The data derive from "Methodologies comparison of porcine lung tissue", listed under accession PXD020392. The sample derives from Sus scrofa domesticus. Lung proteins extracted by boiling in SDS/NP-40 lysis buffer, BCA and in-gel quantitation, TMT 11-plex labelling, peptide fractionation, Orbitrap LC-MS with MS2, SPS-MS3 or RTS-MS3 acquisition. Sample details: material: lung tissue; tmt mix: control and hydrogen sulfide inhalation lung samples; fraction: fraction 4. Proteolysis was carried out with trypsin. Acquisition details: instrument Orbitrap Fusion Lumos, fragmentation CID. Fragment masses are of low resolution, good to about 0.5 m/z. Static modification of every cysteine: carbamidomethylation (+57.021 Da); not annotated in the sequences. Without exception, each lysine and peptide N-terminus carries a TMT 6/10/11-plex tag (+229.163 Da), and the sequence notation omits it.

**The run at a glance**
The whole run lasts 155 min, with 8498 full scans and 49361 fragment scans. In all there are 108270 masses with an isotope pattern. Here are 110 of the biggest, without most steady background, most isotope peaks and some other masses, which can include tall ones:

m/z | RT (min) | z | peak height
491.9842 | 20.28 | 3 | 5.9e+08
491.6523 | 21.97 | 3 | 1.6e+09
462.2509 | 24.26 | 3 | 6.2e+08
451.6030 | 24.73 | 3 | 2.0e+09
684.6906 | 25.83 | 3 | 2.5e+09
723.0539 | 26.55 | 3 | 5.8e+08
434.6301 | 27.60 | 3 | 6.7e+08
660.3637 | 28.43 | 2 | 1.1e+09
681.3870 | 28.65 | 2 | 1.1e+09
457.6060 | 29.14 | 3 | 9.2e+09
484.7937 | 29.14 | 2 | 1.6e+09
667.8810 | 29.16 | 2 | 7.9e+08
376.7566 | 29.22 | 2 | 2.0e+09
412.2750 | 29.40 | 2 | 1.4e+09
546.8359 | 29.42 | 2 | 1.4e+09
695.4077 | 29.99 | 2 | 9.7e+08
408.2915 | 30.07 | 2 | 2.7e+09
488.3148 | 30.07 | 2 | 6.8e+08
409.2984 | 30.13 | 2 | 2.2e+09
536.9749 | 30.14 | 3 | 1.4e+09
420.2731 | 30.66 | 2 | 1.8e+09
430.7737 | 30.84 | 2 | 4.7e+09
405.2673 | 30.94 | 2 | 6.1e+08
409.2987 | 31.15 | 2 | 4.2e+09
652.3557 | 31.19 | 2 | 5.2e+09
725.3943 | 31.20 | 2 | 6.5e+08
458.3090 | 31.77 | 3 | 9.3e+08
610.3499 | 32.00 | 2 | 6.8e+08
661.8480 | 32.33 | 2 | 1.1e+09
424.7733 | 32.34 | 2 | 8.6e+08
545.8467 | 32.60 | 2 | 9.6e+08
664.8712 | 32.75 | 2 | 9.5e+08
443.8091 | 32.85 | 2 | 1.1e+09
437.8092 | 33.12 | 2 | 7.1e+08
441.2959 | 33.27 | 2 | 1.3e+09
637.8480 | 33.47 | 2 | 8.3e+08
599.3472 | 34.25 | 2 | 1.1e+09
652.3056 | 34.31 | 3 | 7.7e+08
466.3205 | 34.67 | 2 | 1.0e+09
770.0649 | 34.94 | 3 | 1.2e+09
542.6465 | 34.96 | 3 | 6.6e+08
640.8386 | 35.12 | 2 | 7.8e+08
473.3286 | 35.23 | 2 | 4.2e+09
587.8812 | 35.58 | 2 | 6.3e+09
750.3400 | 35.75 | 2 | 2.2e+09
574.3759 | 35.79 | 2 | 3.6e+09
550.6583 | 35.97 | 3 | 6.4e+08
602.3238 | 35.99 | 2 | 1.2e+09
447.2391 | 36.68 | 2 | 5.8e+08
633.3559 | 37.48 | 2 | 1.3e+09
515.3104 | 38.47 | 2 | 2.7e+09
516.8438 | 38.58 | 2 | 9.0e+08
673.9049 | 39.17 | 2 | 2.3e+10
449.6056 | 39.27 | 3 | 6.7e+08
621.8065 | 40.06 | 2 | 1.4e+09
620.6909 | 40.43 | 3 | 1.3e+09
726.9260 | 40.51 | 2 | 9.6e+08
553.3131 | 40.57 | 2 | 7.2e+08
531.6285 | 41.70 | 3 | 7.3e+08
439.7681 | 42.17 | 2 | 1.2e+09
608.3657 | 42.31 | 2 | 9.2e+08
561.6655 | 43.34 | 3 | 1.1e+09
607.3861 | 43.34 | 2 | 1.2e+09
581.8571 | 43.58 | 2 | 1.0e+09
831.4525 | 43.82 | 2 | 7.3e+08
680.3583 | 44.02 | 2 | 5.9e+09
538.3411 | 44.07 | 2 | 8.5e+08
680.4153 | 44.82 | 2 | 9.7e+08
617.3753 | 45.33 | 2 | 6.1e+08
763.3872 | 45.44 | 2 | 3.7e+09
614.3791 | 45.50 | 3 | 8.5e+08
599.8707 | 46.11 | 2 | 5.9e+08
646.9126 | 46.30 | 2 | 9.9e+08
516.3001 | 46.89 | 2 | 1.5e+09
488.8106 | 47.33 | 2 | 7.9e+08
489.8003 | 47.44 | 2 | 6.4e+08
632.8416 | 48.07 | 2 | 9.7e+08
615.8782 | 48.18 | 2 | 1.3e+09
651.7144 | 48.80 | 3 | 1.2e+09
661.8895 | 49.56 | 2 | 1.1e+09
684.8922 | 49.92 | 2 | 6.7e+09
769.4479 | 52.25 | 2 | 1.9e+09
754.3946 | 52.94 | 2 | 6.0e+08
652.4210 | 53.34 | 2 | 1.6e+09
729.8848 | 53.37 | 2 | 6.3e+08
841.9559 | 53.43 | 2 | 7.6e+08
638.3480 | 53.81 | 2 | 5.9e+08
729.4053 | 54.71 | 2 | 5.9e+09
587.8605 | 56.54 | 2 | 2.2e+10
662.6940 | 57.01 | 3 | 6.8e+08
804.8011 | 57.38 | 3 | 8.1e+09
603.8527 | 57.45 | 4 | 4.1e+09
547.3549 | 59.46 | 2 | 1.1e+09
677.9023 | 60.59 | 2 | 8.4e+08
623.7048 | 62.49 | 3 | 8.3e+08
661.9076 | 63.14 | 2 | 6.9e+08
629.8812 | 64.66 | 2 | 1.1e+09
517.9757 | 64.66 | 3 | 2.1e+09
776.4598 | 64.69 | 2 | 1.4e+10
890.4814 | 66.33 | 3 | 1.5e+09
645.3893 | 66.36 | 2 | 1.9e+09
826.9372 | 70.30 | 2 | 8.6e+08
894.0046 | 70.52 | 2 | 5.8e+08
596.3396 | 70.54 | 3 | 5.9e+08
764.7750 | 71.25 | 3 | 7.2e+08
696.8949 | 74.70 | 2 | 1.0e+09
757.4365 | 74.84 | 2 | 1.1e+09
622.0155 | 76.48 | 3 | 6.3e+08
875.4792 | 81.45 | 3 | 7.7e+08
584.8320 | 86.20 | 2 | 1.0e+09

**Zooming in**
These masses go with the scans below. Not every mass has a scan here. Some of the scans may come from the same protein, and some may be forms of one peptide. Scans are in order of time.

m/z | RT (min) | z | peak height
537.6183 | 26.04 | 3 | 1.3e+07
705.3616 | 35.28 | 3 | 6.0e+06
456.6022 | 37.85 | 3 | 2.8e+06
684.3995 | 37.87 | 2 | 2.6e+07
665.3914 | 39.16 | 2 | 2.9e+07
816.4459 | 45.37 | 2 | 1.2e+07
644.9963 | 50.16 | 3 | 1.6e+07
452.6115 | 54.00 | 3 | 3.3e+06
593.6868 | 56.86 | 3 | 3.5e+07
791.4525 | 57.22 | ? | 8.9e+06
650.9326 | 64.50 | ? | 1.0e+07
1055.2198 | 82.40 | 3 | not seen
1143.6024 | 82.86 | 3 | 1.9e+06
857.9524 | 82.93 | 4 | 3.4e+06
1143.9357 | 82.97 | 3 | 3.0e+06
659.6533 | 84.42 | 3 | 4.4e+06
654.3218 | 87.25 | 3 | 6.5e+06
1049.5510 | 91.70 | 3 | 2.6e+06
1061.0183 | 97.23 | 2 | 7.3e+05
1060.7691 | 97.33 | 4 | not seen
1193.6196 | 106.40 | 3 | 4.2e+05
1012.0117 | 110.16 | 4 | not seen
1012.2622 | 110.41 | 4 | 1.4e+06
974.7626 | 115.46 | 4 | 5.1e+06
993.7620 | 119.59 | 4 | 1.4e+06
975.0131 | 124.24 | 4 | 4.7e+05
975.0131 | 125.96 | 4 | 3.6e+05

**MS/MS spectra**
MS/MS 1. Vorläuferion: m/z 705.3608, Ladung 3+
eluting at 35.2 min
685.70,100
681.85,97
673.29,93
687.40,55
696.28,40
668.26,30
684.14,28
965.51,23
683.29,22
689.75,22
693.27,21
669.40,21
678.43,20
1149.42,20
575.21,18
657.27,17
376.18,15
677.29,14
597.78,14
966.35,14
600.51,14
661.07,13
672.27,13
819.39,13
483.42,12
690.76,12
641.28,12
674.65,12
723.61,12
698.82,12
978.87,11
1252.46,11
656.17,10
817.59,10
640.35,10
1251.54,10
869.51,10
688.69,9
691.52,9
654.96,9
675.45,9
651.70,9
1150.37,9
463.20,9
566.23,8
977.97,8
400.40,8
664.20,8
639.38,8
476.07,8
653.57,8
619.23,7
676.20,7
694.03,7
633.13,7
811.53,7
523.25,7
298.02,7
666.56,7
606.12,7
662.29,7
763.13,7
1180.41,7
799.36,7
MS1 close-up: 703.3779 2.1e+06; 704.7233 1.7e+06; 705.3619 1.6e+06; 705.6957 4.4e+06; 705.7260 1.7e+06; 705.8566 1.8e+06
Matches:
  APAQAPAEPTPTYETGQR | 0.90
Ions assigned: 476.07 is y8 2+, 1149.42 is y10, 575.21 is y10 2+, 668.26 is b5, 965.51 is b8, 681.85 is b12 2+, 763.13 is b13 2+, 819.39 is b7-NH3, 672.27 is b12-H2O 2+, 966.35 is b8 M+1, 1150.37 is y10 M+1

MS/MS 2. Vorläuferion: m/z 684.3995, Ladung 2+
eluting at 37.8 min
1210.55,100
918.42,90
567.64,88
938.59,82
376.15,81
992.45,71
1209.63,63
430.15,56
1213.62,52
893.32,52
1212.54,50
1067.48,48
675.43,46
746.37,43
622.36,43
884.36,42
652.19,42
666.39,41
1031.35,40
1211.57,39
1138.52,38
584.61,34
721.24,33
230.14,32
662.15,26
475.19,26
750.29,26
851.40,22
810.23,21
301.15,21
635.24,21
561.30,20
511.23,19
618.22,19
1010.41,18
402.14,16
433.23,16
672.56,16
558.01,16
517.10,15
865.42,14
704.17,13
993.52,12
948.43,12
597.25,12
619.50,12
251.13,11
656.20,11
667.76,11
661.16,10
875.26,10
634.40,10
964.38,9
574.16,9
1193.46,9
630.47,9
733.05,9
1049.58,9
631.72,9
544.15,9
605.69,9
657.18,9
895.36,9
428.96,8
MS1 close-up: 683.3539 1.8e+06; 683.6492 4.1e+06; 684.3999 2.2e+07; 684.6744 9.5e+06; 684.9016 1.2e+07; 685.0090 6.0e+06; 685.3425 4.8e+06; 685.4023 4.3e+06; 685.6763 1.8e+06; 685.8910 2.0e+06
Matches:
  AESTQFVK | 0.99
Ions assigned: 376.15 is y1, 475.19 is y2, 622.36 is y3, 750.29 is y4, 851.40 is y5, 938.59 is y6, 1067.48 is y7, 301.15 is b1, 430.15 is b2, 517.10 is b3, 618.22 is b4, 746.37 is b5, 893.32 is b6, 992.45 is b7, 402.14 is a2, 865.42 is a6, 675.43 is parent-H2O 2+, 993.52 is b7 M+1

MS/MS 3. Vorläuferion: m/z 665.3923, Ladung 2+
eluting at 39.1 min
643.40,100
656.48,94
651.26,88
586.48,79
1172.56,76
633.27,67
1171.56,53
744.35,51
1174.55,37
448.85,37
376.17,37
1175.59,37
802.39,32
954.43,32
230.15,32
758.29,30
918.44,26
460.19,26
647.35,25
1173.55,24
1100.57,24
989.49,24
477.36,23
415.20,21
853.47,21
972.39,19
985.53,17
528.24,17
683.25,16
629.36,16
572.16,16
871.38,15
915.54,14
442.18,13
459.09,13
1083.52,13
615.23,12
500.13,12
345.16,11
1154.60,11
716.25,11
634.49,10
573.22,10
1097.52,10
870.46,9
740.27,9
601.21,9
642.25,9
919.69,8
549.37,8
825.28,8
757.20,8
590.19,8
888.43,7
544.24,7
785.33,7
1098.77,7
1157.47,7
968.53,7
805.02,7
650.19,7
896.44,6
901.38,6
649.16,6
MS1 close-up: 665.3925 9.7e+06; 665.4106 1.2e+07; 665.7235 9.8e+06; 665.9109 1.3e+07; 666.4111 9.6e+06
Matches:
  DDLGGGPIK | 0.75
Ions assigned: 376.17 is y1, 586.48 is y3, 643.40 is y4, 870.46 is y7, 985.53 is y8, 345.16 is b1, 460.19 is b2, 744.35 is b6, 954.43 is b8, 853.47 is y7-NH3, 968.53 is y8-NH3, 442.18 is b2-H2O, 656.48 is parent-H2O 2+

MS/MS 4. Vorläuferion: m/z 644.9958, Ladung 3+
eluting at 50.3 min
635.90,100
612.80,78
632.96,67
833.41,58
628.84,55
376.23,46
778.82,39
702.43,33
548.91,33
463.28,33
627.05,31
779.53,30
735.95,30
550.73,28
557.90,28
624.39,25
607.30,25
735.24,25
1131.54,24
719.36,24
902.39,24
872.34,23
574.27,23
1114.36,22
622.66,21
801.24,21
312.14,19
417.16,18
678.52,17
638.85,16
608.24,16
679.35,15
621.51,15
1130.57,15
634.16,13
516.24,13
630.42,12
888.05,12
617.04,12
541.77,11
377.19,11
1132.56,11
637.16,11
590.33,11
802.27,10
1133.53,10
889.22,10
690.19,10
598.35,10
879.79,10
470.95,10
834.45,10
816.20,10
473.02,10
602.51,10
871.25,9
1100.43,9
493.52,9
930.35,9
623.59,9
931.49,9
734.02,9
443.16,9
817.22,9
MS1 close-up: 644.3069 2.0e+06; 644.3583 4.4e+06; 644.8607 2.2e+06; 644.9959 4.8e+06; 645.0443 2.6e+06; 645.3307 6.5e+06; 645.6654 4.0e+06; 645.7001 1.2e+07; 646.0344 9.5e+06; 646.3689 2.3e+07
Matches:
  NVFENPTTVQFDHR | 0.99
Ions assigned: 312.14 is y2, 574.27 is y4, 702.43 is y5, 801.24 is y6, 902.39 is y7, 1100.43 is y9, 550.73 is y9 2+, 590.33 is b3, 719.36 is b4, 833.41 is b5, 516.24 is b7 2+, 557.90 is b8-H2O 2+, 802.27 is y6 M+1, 834.45 is b5 M+1

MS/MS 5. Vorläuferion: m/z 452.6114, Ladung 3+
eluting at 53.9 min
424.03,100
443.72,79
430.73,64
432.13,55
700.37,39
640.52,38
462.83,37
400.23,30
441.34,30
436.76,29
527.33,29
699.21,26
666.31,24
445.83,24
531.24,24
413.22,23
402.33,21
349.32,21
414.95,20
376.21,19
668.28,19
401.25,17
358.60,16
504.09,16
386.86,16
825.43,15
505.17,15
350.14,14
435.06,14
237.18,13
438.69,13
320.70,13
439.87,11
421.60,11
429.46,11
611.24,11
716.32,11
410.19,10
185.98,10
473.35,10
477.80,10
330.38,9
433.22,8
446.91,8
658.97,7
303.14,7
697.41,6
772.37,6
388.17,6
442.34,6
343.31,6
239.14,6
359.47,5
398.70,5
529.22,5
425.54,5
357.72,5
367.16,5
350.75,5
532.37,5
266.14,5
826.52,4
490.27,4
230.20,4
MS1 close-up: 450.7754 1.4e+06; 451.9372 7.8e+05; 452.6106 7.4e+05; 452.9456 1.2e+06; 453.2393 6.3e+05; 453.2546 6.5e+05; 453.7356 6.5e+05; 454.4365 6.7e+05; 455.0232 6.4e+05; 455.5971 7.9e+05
Matches:
  ALLLGQVEQR | 0.99
Ions assigned: 303.14 is y2, 432.13 is y3, 531.24 is y4, 266.14 is y4 2+, 330.38 is y5 2+, 716.32 is y6, 358.60 is y6 2+, 640.52 is b4, 697.41 is b5, 349.32 is b5 2+, 825.43 is b6, 413.22 is b6 2+, 462.83 is b7 2+, 527.33 is b3 or b8 2+, 433.22 is y3 M+1, 532.37 is y4 M+1, 826.52 is b6 M+1

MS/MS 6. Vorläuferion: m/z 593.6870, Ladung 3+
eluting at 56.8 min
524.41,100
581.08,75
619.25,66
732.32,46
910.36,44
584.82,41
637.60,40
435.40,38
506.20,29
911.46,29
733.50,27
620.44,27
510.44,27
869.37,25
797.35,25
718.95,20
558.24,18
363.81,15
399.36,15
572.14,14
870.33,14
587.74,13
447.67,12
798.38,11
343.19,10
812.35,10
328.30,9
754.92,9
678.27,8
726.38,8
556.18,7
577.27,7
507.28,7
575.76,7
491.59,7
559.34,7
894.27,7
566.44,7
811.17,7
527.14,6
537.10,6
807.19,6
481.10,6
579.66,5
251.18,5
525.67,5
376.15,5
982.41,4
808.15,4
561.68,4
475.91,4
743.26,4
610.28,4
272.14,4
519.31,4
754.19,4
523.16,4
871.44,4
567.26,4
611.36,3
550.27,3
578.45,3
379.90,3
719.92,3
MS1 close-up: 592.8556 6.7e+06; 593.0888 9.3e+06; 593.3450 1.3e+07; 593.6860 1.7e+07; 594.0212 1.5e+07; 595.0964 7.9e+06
Matches:
  ISQPAALHILYAPR | 0.99
Ions assigned: 272.14 is y2, 506.20 is y4, 619.25 is y5, 732.32 is y6, 869.37 is y7, 435.40 is y7 2+, 982.41 is y8, 527.14 is y9 2+, 558.24 is b3, 726.38 is b5, 363.81 is b5 2+, 797.35 is b6, 399.36 is b6 2+, 910.36 is b7, 524.41 is b8 2+, 581.08 is b9 2+, 637.60 is b10 2+, 754.92 is b12 2+, 328.30 is y8 3+ or b4 2+, 343.19 is b1 or y3, 718.95 is y13 2+ or b11 2+, 587.74 is parent-H2O 3+, 507.28 is y4 M+1, 559.34 is b3 M+1, 620.44 is y5 M+1, 733.50 is y6 M+1, 798.38 is b6 M+1, 870.33 is y7 M+1, 911.46 is b7 M+1

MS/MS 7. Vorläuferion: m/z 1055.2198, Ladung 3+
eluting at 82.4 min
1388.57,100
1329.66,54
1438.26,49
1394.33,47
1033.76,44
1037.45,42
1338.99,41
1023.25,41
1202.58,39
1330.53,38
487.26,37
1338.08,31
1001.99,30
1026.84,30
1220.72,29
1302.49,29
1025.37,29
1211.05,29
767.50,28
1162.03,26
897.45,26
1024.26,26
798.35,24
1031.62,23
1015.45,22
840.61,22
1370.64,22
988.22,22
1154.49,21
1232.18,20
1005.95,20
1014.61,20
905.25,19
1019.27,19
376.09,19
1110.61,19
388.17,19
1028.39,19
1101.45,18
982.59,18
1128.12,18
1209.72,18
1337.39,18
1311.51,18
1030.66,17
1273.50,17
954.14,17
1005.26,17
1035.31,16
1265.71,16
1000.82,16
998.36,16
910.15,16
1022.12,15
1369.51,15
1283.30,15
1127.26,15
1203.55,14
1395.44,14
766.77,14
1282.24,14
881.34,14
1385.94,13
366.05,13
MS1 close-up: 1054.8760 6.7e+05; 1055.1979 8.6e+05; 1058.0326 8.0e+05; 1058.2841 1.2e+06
Matches:
  IDGAVISESTPIAETIM(ox)ASSNETLVVNR with an M+1 precursor | 0.65
  IDGAVISESTP(ox)IAETIMASSNETLVVNR with an M+1 precursor | 0.10
Positional isomers that this scan does not fully resolve.
Ions assigned, assuming the first: 388.17 is y3, 487.26 is y4, 840.61 is y15 2+, 798.35 is b6, 1014.61 is b8, 1202.58 is b10, 1023.25 is b18 2+, 1282.24 is b23 2+, 1338.99 is b24 2+, 1388.57 is b25 2+, 1329.66 is b24-H2O 2+, 1031.62 is y9 or y19 2+, 1203.55 is b10 M+1

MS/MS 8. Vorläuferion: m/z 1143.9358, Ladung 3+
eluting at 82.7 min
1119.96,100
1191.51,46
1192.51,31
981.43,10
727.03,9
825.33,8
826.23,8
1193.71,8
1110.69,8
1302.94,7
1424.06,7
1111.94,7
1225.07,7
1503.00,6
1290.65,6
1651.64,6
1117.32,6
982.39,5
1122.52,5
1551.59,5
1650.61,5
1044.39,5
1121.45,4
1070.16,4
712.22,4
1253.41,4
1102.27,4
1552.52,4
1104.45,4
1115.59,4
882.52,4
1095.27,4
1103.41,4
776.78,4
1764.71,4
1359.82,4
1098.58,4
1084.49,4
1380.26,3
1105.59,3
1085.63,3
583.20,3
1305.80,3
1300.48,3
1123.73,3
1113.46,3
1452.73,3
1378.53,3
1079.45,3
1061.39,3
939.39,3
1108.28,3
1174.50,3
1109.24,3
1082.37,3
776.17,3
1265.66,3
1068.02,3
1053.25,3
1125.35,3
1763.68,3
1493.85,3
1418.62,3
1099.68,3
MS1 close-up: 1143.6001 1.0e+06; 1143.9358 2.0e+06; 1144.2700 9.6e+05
Matches:
  VSPSPELQEGQAVVLSCQVPIGVLEGTSYR with an M+1 precursor | 0.98
Ions assigned: 583.20 is y5, 712.22 is y6, 825.33 is y7, 981.43 is y9, 1191.51 is y11, 1290.65 is y12, 1418.62 is y13, 1452.73 is b12, 727.03 is b12 2+, 882.52 is b15 2+, 1119.96 is b19 2+, 1174.50 is y11-NH3, 982.39 is y9 M+1, 1192.51 is y11 M+1

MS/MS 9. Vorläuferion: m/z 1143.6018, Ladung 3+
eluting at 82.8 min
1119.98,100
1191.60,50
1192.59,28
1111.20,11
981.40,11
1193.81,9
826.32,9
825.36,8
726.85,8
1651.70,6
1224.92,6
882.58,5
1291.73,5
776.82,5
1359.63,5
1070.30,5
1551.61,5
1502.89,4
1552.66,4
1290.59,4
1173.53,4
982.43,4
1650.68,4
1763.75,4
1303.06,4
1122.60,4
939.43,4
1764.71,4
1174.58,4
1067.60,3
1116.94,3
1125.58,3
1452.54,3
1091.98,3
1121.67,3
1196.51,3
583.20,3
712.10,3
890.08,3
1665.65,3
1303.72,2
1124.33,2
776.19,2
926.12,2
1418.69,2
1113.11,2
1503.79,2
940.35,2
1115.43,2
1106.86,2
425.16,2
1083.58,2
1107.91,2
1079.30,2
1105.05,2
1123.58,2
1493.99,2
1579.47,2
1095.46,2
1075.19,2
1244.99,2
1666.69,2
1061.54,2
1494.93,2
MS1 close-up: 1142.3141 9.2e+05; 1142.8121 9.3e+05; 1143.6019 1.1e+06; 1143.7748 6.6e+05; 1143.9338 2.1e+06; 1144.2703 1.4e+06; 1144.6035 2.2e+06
Matches:
  VSPSPELQEGQAVVLSCQVPIGVLEGTSYR | 0.99
Ions assigned: 425.16 is y3, 583.20 is y5, 712.10 is y6, 825.36 is y7, 981.40 is y9, 1191.60 is y11, 1290.59 is y12, 1418.69 is y13, 1665.65 is y15, 890.08 is y16 2+, 1116.94 is y21 2+, 826.32 is b6, 1067.60 is b8, 1196.51 is b9, 1551.61 is b13, 1650.68 is b14, 1763.75 is b15, 882.58 is b15 2+, 926.12 is b16 2+, 1119.98 is b19 2+, 1502.89 is b27 2+, 1173.53 is y11-H2O, 982.43 is y9 M+1, 1192.59 is y11 M+1, 1552.66 is b13 M+1, 1666.69 is y15 M+1, 1764.71 is b15 M+1

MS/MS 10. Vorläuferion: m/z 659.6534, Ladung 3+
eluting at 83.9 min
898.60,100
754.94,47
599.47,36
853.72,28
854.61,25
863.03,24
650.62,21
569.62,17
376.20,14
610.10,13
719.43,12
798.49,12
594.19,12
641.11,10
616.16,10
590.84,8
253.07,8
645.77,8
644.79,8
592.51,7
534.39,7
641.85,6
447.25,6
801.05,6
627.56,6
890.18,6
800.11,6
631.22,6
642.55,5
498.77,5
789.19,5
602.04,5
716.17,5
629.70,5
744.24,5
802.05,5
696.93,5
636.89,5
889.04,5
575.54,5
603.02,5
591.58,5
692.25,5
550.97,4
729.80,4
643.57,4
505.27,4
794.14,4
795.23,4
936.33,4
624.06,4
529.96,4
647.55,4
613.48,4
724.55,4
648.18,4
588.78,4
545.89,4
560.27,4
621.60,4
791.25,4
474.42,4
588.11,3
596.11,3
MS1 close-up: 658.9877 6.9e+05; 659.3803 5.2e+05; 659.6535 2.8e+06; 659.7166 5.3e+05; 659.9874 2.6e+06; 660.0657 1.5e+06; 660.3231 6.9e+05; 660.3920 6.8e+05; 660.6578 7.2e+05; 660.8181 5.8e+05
Matches:
  FQSSAVM(ox)ALQEASEAY | 0.60
Ions assigned: 253.07 is y2, 505.27 is b2, 590.84 is b9 2+, 719.43 is b11 2+, 754.94 is b12 2+, 798.49 is b13 2+, 863.03 is b14 2+, 898.60 is b15 2+

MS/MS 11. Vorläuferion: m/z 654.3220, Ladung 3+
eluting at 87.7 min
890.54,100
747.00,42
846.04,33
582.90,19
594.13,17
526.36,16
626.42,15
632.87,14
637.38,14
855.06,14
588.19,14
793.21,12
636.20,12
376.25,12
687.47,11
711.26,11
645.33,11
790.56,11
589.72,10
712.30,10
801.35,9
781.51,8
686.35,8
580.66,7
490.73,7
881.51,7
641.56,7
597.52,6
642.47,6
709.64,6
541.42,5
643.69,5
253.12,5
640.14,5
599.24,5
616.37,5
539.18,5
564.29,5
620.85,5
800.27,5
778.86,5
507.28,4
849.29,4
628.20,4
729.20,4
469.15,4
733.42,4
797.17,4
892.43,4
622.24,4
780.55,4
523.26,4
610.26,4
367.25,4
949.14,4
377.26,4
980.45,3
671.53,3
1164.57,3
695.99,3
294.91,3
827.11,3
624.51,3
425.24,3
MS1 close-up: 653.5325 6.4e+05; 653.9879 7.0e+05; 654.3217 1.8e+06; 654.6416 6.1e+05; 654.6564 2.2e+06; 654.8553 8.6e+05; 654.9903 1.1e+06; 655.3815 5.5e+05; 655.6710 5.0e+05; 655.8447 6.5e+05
Matches:
  FQSSAVMALQEASEAY | 0.90
Ions assigned: 253.12 is y2, 469.15 is y4, 980.45 is b7, 526.36 is b8 2+, 1164.57 is b9, 582.90 is b9 2+, 711.26 is b11 2+, 747.00 is b12 2+, 790.56 is b13 2+, 855.06 is b14 2+, 890.54 is b15 2+, 733.42 is b5-NH3, 781.51 is b13-H2O 2+, 846.04 is b14-H2O 2+, 564.29 is a3

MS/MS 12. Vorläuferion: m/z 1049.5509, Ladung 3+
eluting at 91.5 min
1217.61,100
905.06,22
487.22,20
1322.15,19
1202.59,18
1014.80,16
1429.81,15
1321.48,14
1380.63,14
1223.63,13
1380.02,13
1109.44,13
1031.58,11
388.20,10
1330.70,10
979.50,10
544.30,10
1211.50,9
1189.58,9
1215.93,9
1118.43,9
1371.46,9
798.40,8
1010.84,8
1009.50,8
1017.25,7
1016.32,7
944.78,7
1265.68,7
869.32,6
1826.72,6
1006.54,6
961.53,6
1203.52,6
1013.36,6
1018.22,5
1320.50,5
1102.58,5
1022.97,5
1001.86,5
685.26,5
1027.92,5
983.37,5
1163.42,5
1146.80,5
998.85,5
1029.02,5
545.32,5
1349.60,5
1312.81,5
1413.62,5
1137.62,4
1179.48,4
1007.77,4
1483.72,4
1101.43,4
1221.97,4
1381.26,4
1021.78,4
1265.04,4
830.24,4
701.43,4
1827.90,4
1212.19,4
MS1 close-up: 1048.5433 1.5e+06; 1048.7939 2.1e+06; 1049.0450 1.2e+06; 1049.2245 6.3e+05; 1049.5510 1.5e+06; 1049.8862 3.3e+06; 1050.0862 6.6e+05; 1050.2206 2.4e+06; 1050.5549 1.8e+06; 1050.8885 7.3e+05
Matches:
  IDGAVISESTPIAETIMASSNETLVVNR | 0.99
Ions assigned: 388.20 is y3, 487.22 is y4, 701.43 is y6, 1031.58 is y9, 1118.43 is y10, 1189.58 is y11, 1320.50 is y12, 685.26 is b5, 798.40 is b6, 1202.59 is b10, 1483.72 is b13, 979.50 is b17 2+, 1223.63 is b22 2+, 1330.70 is b24 2+, 1380.63 is b25 2+, 1429.81 is b26 2+, 905.06 is b16-H2O 2+, 1371.46 is b25-H2O 2+, 1322.15 is b24-H2O 2+ or b24-NH3 2+, 1203.52 is b10 M+1

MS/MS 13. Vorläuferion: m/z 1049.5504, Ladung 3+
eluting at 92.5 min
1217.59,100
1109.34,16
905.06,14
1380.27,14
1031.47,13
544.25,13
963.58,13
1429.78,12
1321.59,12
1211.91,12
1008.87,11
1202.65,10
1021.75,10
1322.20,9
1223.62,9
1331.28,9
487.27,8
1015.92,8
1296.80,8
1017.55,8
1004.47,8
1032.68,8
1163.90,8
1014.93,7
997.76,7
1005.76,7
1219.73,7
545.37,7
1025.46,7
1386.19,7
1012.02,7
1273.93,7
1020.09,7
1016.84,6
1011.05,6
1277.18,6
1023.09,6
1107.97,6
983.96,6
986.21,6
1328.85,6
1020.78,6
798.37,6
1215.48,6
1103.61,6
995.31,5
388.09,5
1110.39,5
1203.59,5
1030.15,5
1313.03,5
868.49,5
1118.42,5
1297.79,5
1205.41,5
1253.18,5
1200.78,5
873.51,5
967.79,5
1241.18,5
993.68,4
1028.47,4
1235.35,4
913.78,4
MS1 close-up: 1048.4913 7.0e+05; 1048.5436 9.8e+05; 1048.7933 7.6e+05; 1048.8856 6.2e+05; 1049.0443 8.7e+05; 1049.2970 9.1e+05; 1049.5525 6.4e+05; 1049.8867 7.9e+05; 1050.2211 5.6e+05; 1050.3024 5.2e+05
Same precursor as scan 12. Recurring here: scan 12's b10, b22 2+, b25 2+, b26 2+, y3, y4, y9 and y10.
Matches:
  IDGAVISESTPIAETIMASSNETLVVNR | 0.90
Ions assigned: 388.09 is y3, 487.27 is y4, 1031.47 is y9, 1118.42 is y10, 1202.65 is b10, 1223.62 is b22 2+, 1380.27 is b25 2+, 1429.78 is b26 2+, 905.06 is b16-H2O 2+, 1321.59 is b24-H2O 2+, 1203.59 is b10 M+1

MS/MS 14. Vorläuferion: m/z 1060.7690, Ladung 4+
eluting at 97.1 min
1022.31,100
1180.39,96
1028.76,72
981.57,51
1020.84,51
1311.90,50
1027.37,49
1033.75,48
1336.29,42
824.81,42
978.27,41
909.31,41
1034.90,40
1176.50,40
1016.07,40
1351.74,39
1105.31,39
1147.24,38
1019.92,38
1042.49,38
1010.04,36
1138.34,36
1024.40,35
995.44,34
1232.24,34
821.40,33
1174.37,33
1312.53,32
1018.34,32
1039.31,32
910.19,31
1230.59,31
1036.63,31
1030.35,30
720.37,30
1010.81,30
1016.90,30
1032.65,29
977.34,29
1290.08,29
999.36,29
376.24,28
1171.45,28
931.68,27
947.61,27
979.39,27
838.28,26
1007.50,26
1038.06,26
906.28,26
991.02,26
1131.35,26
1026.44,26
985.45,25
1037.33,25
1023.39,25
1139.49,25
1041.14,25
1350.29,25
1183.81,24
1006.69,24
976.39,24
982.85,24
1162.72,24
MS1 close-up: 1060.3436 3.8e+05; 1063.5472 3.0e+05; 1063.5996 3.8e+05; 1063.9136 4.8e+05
Matches:
  LEIHNAVLEDEGVYTCEATNTLGQTLASAAFDAQAMR with an M+1 precursor | 0.90
Ions assigned: 838.28 is y7, 909.31 is y8, 1138.34 is y11, 1019.92 is y20 2+, 1006.69 is b7, 1037.33 is b16 2+, 1351.74 is b22 2+, 910.19 is y8 M+1, 1139.49 is y11 M+1

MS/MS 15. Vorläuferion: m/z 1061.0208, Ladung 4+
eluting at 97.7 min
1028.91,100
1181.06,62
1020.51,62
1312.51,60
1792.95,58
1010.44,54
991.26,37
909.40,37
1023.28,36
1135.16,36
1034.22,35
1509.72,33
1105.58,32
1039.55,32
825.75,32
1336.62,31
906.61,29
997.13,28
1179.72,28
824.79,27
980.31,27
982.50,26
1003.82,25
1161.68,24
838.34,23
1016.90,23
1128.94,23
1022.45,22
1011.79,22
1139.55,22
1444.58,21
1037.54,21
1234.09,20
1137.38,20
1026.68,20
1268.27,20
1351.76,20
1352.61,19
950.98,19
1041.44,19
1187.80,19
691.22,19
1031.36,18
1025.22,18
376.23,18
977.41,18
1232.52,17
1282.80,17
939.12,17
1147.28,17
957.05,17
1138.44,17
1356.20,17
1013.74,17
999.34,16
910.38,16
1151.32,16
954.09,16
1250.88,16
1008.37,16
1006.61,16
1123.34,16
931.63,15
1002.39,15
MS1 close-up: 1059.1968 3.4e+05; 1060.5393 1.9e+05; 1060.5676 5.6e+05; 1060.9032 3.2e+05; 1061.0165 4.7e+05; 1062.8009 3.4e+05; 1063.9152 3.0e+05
Matches:
  LEIHNAVLEDEGVYTCEATNTLGQTLASAAFDAQAMR with an M+2 precursor | 0.90
Ions assigned: 691.22 is y6, 838.34 is y7, 909.40 is y8, 980.31 is y9, 825.75 is y16 2+, 1006.61 is b7, 824.79 is b13 2+, 906.61 is b14 2+, 957.05 is b15 2+, 1137.38 is b18 2+, 1187.80 is b19 2+, 1351.76 is b22 2+, 1444.58 is b24 2+, 1336.62 is y25-H2O 2+, 910.38 is y8 M+1

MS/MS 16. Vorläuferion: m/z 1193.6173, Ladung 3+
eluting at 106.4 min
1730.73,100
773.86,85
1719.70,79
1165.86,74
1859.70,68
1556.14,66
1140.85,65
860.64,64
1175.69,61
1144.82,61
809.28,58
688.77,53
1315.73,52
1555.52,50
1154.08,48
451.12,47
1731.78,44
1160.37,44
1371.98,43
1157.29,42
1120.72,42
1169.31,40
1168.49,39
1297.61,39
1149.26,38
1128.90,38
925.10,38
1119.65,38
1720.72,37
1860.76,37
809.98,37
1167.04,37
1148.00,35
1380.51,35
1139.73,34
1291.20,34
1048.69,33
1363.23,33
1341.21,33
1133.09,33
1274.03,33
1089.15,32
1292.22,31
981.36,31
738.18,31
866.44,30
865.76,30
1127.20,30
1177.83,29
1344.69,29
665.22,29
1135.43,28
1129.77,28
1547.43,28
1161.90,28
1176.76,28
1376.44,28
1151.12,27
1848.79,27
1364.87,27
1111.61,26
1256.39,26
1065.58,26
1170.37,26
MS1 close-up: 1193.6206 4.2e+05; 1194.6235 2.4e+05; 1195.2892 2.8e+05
Matches:
  QEEAFTLAQEVAALEPTDDNSLQALTILYR | 0.90
Ions assigned: 451.12 is y3, 665.22 is y5, 1177.83 is y10, 1719.70 is y15, 860.64 is y15 2+, 1848.79 is y16, 925.10 is y16 2+, 981.36 is y17 2+, 1376.44 is b10, 1730.73 is b14, 865.76 is b14 2+, 1859.70 is b15, 1144.82 is b19 2+, 1135.43 is b19-H2O 2+, 1720.72 is y15 M+1, 1731.78 is b14 M+1, 1860.76 is b15 M+1

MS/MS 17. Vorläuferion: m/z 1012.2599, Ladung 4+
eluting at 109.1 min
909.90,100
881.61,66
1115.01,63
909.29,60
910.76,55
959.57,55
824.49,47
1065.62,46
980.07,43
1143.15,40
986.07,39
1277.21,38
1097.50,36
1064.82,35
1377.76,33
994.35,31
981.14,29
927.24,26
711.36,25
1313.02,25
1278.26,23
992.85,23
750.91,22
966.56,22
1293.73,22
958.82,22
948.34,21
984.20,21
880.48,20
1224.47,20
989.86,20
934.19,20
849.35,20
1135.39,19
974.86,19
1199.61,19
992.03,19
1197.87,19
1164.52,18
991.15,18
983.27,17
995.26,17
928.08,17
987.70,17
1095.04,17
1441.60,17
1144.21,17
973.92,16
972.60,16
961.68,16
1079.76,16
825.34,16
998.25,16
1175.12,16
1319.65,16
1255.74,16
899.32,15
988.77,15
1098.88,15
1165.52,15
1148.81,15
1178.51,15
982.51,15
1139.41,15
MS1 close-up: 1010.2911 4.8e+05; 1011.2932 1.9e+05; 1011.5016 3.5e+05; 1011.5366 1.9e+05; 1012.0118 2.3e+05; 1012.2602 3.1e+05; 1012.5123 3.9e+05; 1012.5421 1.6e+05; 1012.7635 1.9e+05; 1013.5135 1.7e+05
Matches:
  FQSSAVMALQEACEAYLVGLFEDTNLCAIHAK with an M+1 precursor | 0.35
  FQSSAVMALQEACEAYLVGLFEDTN(deam)LCAIHAK | 0.25
The extra dalton could be deamidation or an isotope peak.
Ions assigned, assuming the first: 824.49 is y12 2+, 1097.50 is y17 2+, 1277.21 is y20 2+, 1313.02 is y21 2+, 1441.60 is y23 2+, 849.35 is b6, 1164.52 is b9, 1064.82 is b17 2+, 1115.01 is b18 2+, 1143.15 is b19 2+, 1199.61 is b20 2+, 1165.52 is b9 M+1

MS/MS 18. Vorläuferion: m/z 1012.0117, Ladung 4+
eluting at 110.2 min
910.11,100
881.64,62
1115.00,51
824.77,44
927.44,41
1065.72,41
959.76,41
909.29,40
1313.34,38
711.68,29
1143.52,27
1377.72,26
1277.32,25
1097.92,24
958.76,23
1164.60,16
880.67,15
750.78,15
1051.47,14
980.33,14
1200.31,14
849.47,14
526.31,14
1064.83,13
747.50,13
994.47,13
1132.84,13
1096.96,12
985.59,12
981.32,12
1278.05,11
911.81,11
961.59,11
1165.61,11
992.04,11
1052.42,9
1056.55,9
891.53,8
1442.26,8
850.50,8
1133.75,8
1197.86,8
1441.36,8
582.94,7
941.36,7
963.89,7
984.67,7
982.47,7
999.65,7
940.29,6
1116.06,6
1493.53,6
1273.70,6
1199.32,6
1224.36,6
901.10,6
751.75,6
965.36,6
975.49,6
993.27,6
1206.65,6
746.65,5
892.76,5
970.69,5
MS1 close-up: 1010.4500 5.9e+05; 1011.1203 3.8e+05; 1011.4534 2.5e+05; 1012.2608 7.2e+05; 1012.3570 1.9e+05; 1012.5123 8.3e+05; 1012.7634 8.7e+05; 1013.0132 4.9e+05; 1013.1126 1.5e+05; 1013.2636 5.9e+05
Matches:
  FQSSAVMALQEACEAYLVGLFEDTNLCAIHAK | 0.90
Ions assigned: 750.78 is y11 2+, 1096.96 is y17 2+, 1132.84 is y18 2+, 1277.32 is y20 2+, 1441.36 is y23 2+, 849.47 is b6, 1051.47 is b8, 526.31 is b8 2+, 1164.60 is b9, 891.53 is b14 2+, 1115.00 is b18 2+, 1143.52 is b19 2+, 999.65 is b16-H2O 2+, 850.50 is b6 M+1, 1052.42 is b8 M+1, 1165.61 is b9 M+1

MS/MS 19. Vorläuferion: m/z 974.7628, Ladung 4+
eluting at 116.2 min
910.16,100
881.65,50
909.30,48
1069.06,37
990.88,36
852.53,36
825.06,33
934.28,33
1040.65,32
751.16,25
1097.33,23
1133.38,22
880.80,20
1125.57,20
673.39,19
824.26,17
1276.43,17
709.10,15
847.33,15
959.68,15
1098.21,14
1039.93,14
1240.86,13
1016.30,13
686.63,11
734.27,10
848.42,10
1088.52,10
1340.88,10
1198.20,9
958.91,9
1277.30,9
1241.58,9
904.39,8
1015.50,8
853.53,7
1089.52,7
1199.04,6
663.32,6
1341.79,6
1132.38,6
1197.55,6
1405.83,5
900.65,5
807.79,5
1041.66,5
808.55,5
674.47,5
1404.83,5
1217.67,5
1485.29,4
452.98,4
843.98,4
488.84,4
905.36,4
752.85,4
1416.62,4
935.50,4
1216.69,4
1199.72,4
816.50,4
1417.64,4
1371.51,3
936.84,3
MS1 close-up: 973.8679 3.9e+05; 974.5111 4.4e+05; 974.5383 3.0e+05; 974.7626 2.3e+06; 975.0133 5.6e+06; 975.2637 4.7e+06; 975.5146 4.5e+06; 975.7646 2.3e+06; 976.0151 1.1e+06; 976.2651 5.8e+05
Matches:
  FQSAAIGALQEASEAYLVGLFEDTNLCAIHAK | 0.99
Ions assigned: 686.63 is y10 2+, 751.16 is y11 2+, 1015.50 is y16 2+, 1097.33 is y17 2+, 1240.86 is y20 2+, 1276.43 is y21 2+, 1340.88 is y22 2+, 1404.83 is y23 2+, 663.32 is b4, 734.27 is b5, 847.33 is b6, 904.39 is b7, 1088.52 is b9, 1216.69 is b10, 673.39 is b11 2+, 1416.62 is b12, 709.10 is b12 2+, 852.53 is b15 2+, 934.28 is b16 2+, 990.88 is b17 2+, 1039.93 is b18 2+, 1069.06 is b19 2+, 1199.72 is b10-NH3, 1125.57 is b20 2+ or y30-H2O 3+, 848.42 is b6 M+1, 905.36 is b7 M+1, 1089.52 is b9 M+1, 1417.64 is b12 M+1

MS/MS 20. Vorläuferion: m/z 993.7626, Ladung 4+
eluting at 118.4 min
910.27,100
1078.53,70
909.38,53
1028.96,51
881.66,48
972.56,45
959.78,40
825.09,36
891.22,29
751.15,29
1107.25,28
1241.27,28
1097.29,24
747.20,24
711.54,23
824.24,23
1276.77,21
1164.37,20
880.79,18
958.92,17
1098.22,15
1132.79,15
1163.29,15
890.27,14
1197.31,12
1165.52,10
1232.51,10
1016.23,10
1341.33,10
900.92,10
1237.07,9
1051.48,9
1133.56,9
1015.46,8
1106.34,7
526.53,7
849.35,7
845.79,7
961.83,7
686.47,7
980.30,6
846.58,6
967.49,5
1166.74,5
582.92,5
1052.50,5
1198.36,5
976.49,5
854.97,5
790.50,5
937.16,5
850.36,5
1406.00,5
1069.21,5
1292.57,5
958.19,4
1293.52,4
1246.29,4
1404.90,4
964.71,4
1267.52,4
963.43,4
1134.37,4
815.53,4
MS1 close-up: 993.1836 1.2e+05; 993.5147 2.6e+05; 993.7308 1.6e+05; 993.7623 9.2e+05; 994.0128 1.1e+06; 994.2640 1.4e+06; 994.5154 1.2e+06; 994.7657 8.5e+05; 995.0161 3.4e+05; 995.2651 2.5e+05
Matches:
  FQSSAVMALQEASEAYLVGLFEDTNLCAIHAK | 0.99
Ions assigned: 686.47 is y10 2+, 751.15 is y11 2+, 909.38 is y14 2+, 958.92 is y15 2+, 1015.46 is y16 2+, 1097.29 is y17 2+, 1132.79 is y18 2+, 1197.31 is y19 2+, 849.35 is b6, 1051.48 is b8, 711.54 is b11 2+, 1028.96 is b17 2+, 1078.53 is b18 2+, 1163.29 is b20 2+, 1237.07 is b21 2+, 850.36 is b6 M+1, 1052.50 is b8 M+1

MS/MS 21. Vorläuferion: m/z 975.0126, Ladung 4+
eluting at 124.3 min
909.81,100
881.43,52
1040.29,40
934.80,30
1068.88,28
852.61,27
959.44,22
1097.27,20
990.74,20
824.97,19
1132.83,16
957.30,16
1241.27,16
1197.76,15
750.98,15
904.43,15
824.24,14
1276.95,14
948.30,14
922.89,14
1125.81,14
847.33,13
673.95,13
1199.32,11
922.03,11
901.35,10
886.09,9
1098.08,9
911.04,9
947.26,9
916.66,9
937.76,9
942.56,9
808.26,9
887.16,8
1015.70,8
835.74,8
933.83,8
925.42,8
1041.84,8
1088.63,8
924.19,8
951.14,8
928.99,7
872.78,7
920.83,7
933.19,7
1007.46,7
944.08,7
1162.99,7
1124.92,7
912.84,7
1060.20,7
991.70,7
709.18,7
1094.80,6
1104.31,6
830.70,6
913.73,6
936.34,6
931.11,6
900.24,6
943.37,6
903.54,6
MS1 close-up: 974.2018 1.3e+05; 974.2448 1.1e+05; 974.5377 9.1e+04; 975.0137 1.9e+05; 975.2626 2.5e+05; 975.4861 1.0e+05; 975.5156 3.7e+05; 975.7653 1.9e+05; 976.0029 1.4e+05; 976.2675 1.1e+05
Matches:
  FQSAAIGALQEASEAYLVGLFEDTNLCAIHAK with an M+1 precursor | 0.80
  FQSAAIGALQEASEAYLVGLFEDTN(deam)LCAIHAK | 0.05
Ions assigned, assuming the first: 750.98 is y11 2+, 881.43 is y13 2+, 909.81 is y14 2+, 1015.70 is y16 2+, 1097.27 is y17 2+, 1132.83 is y18 2+, 847.33 is b6, 904.43 is b7, 1088.63 is b9, 990.74 is b17 2+, 1040.29 is b18 2+, 1068.88 is b19 2+

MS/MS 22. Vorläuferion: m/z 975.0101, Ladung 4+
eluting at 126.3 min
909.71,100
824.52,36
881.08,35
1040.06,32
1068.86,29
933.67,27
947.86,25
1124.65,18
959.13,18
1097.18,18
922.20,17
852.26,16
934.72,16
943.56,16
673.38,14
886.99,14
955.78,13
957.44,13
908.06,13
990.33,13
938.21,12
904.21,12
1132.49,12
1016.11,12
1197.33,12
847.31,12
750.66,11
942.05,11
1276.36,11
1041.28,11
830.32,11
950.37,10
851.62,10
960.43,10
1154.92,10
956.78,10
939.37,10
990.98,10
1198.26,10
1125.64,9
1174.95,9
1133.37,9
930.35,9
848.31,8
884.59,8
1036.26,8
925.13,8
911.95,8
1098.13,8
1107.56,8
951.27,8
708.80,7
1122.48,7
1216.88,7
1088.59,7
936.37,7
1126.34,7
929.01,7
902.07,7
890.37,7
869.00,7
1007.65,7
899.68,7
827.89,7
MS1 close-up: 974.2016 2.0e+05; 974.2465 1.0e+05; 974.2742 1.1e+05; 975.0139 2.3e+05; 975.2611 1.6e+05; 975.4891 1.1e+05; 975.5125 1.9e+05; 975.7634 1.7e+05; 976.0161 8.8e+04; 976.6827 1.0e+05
Matches:
  FQSAAIGALQEASEAYLVGLFEDTNLCAIHAK with an M+1 precursor | 0.80
Ions assigned: 824.52 is y12 2+, 881.08 is y13 2+, 909.71 is y14 2+, 1097.18 is y17 2+, 1197.33 is y19 2+, 1276.36 is y21 2+, 1088.59 is b9, 1216.88 is b10, 1040.06 is b18 2+, 1068.86 is b19 2+, 957.44 is b8-H2O

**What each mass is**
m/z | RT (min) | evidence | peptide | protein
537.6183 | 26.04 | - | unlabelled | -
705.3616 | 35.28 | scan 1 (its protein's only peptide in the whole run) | APAQAPAEPTPTYETGQR | TSC2 (rests on one peptide)
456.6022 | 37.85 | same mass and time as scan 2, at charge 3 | AESTQFVK | HMOX2
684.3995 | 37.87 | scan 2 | AESTQFVK | HMOX2
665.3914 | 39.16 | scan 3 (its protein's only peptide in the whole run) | DDLGGGPIK (uncertain) | Histone deacetylase complex subunit SAP25 (A0A4X1U955), if the peptide is right (rests on one peptide)
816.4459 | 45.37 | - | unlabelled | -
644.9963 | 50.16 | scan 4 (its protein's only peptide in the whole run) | NVFENPTTVQFDHR | Cytochrome c oxidase assembly protein COX15 homolog (A0A8D1LB87) (rests on one peptide)
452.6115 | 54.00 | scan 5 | ALLLGQVEQR | Sialoadhesin (J9T303)
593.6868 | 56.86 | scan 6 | ISQPAALHILYAPR | Sialoadhesin (J9T303)
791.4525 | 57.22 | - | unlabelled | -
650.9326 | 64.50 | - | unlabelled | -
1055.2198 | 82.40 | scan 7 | IDGAVISESTPIAETIM(ox)ASSNETLVVNR with an M+1 precursor (uncertain) | Lamina-associated polypeptide 2, isoforms beta/gamma (A0A4X1SNW3), if the peptide is right
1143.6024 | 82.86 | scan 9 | VSPSPELQEGQAVVLSCQVPIGVLEGTSYR | Sialoadhesin (J9T303)
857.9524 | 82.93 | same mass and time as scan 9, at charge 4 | VSPSPELQEGQAVVLSCQVPIGVLEGTSYR | Sialoadhesin (J9T303)
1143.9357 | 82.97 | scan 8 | VSPSPELQEGQAVVLSCQVPIGVLEGTSYR with an M+1 precursor | Sialoadhesin (J9T303)
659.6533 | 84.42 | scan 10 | FQSSAVM(ox)ALQEASEAY (uncertain) | a variant or close relative of H3-3A, if the peptide is right
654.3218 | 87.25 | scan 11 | FQSSAVMALQEASEAY | a variant or close relative of H3-3A
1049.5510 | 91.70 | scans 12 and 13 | IDGAVISESTPIAETIMASSNETLVVNR | Lamina-associated polypeptide 2, isoforms beta/gamma (A0A4X1SNW3)
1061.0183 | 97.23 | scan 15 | LEIHNAVLEDEGVYTCEATNTLGQTLASAAFDAQAMR with an M+2 precursor | Sialoadhesin (J9T303)
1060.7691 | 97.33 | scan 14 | LEIHNAVLEDEGVYTCEATNTLGQTLASAAFDAQAMR with an M+1 precursor | Sialoadhesin (J9T303)
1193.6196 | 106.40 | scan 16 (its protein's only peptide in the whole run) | QEEAFTLAQEVAALEPTDDNSLQALTILYR | NAA25 (rests on one peptide)
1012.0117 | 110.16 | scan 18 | FQSSAVMALQEACEAYLVGLFEDTNLCAIHAK | a variant or close relative of H3-3A
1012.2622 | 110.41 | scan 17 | FQSSAVMALQEACEAYLVGLFEDTNLCAIHAK with an M+1 precursor (only a guess) | a variant or close relative of H3-3A, if the peptide is right
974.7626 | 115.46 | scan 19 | FQSAAIGALQEASEAYLVGLFEDTNLCAIHAK | H3-3A
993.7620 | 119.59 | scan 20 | FQSSAVMALQEASEAYLVGLFEDTNLCAIHAK | a variant or close relative of H3-3A
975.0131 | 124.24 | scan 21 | FQSAAIGALQEASEAYLVGLFEDTNLCAIHAK with an M+1 precursor (modification uncertain) | H3-3A
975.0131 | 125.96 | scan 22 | FQSAAIGALQEASEAYLVGLFEDTNLCAIHAK with an M+1 precursor (uncertain) | H3-3A, if the peptide is right

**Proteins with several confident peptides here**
- Scans 5, 6, 8, 9, 14 and 15: 4 peptides of Sialoadhesin (J9T303). These scans cover residues 87-96, 899-928, 1051-1087 and 1334-1347 of its 1730 residues.
- Scans 11, 18, 19, 20 and 21: 4 peptides of Histone H3.3 (H3-3A, Q71LE2) or of its close relatives. Scans 10, 17 and 22 may belong here too.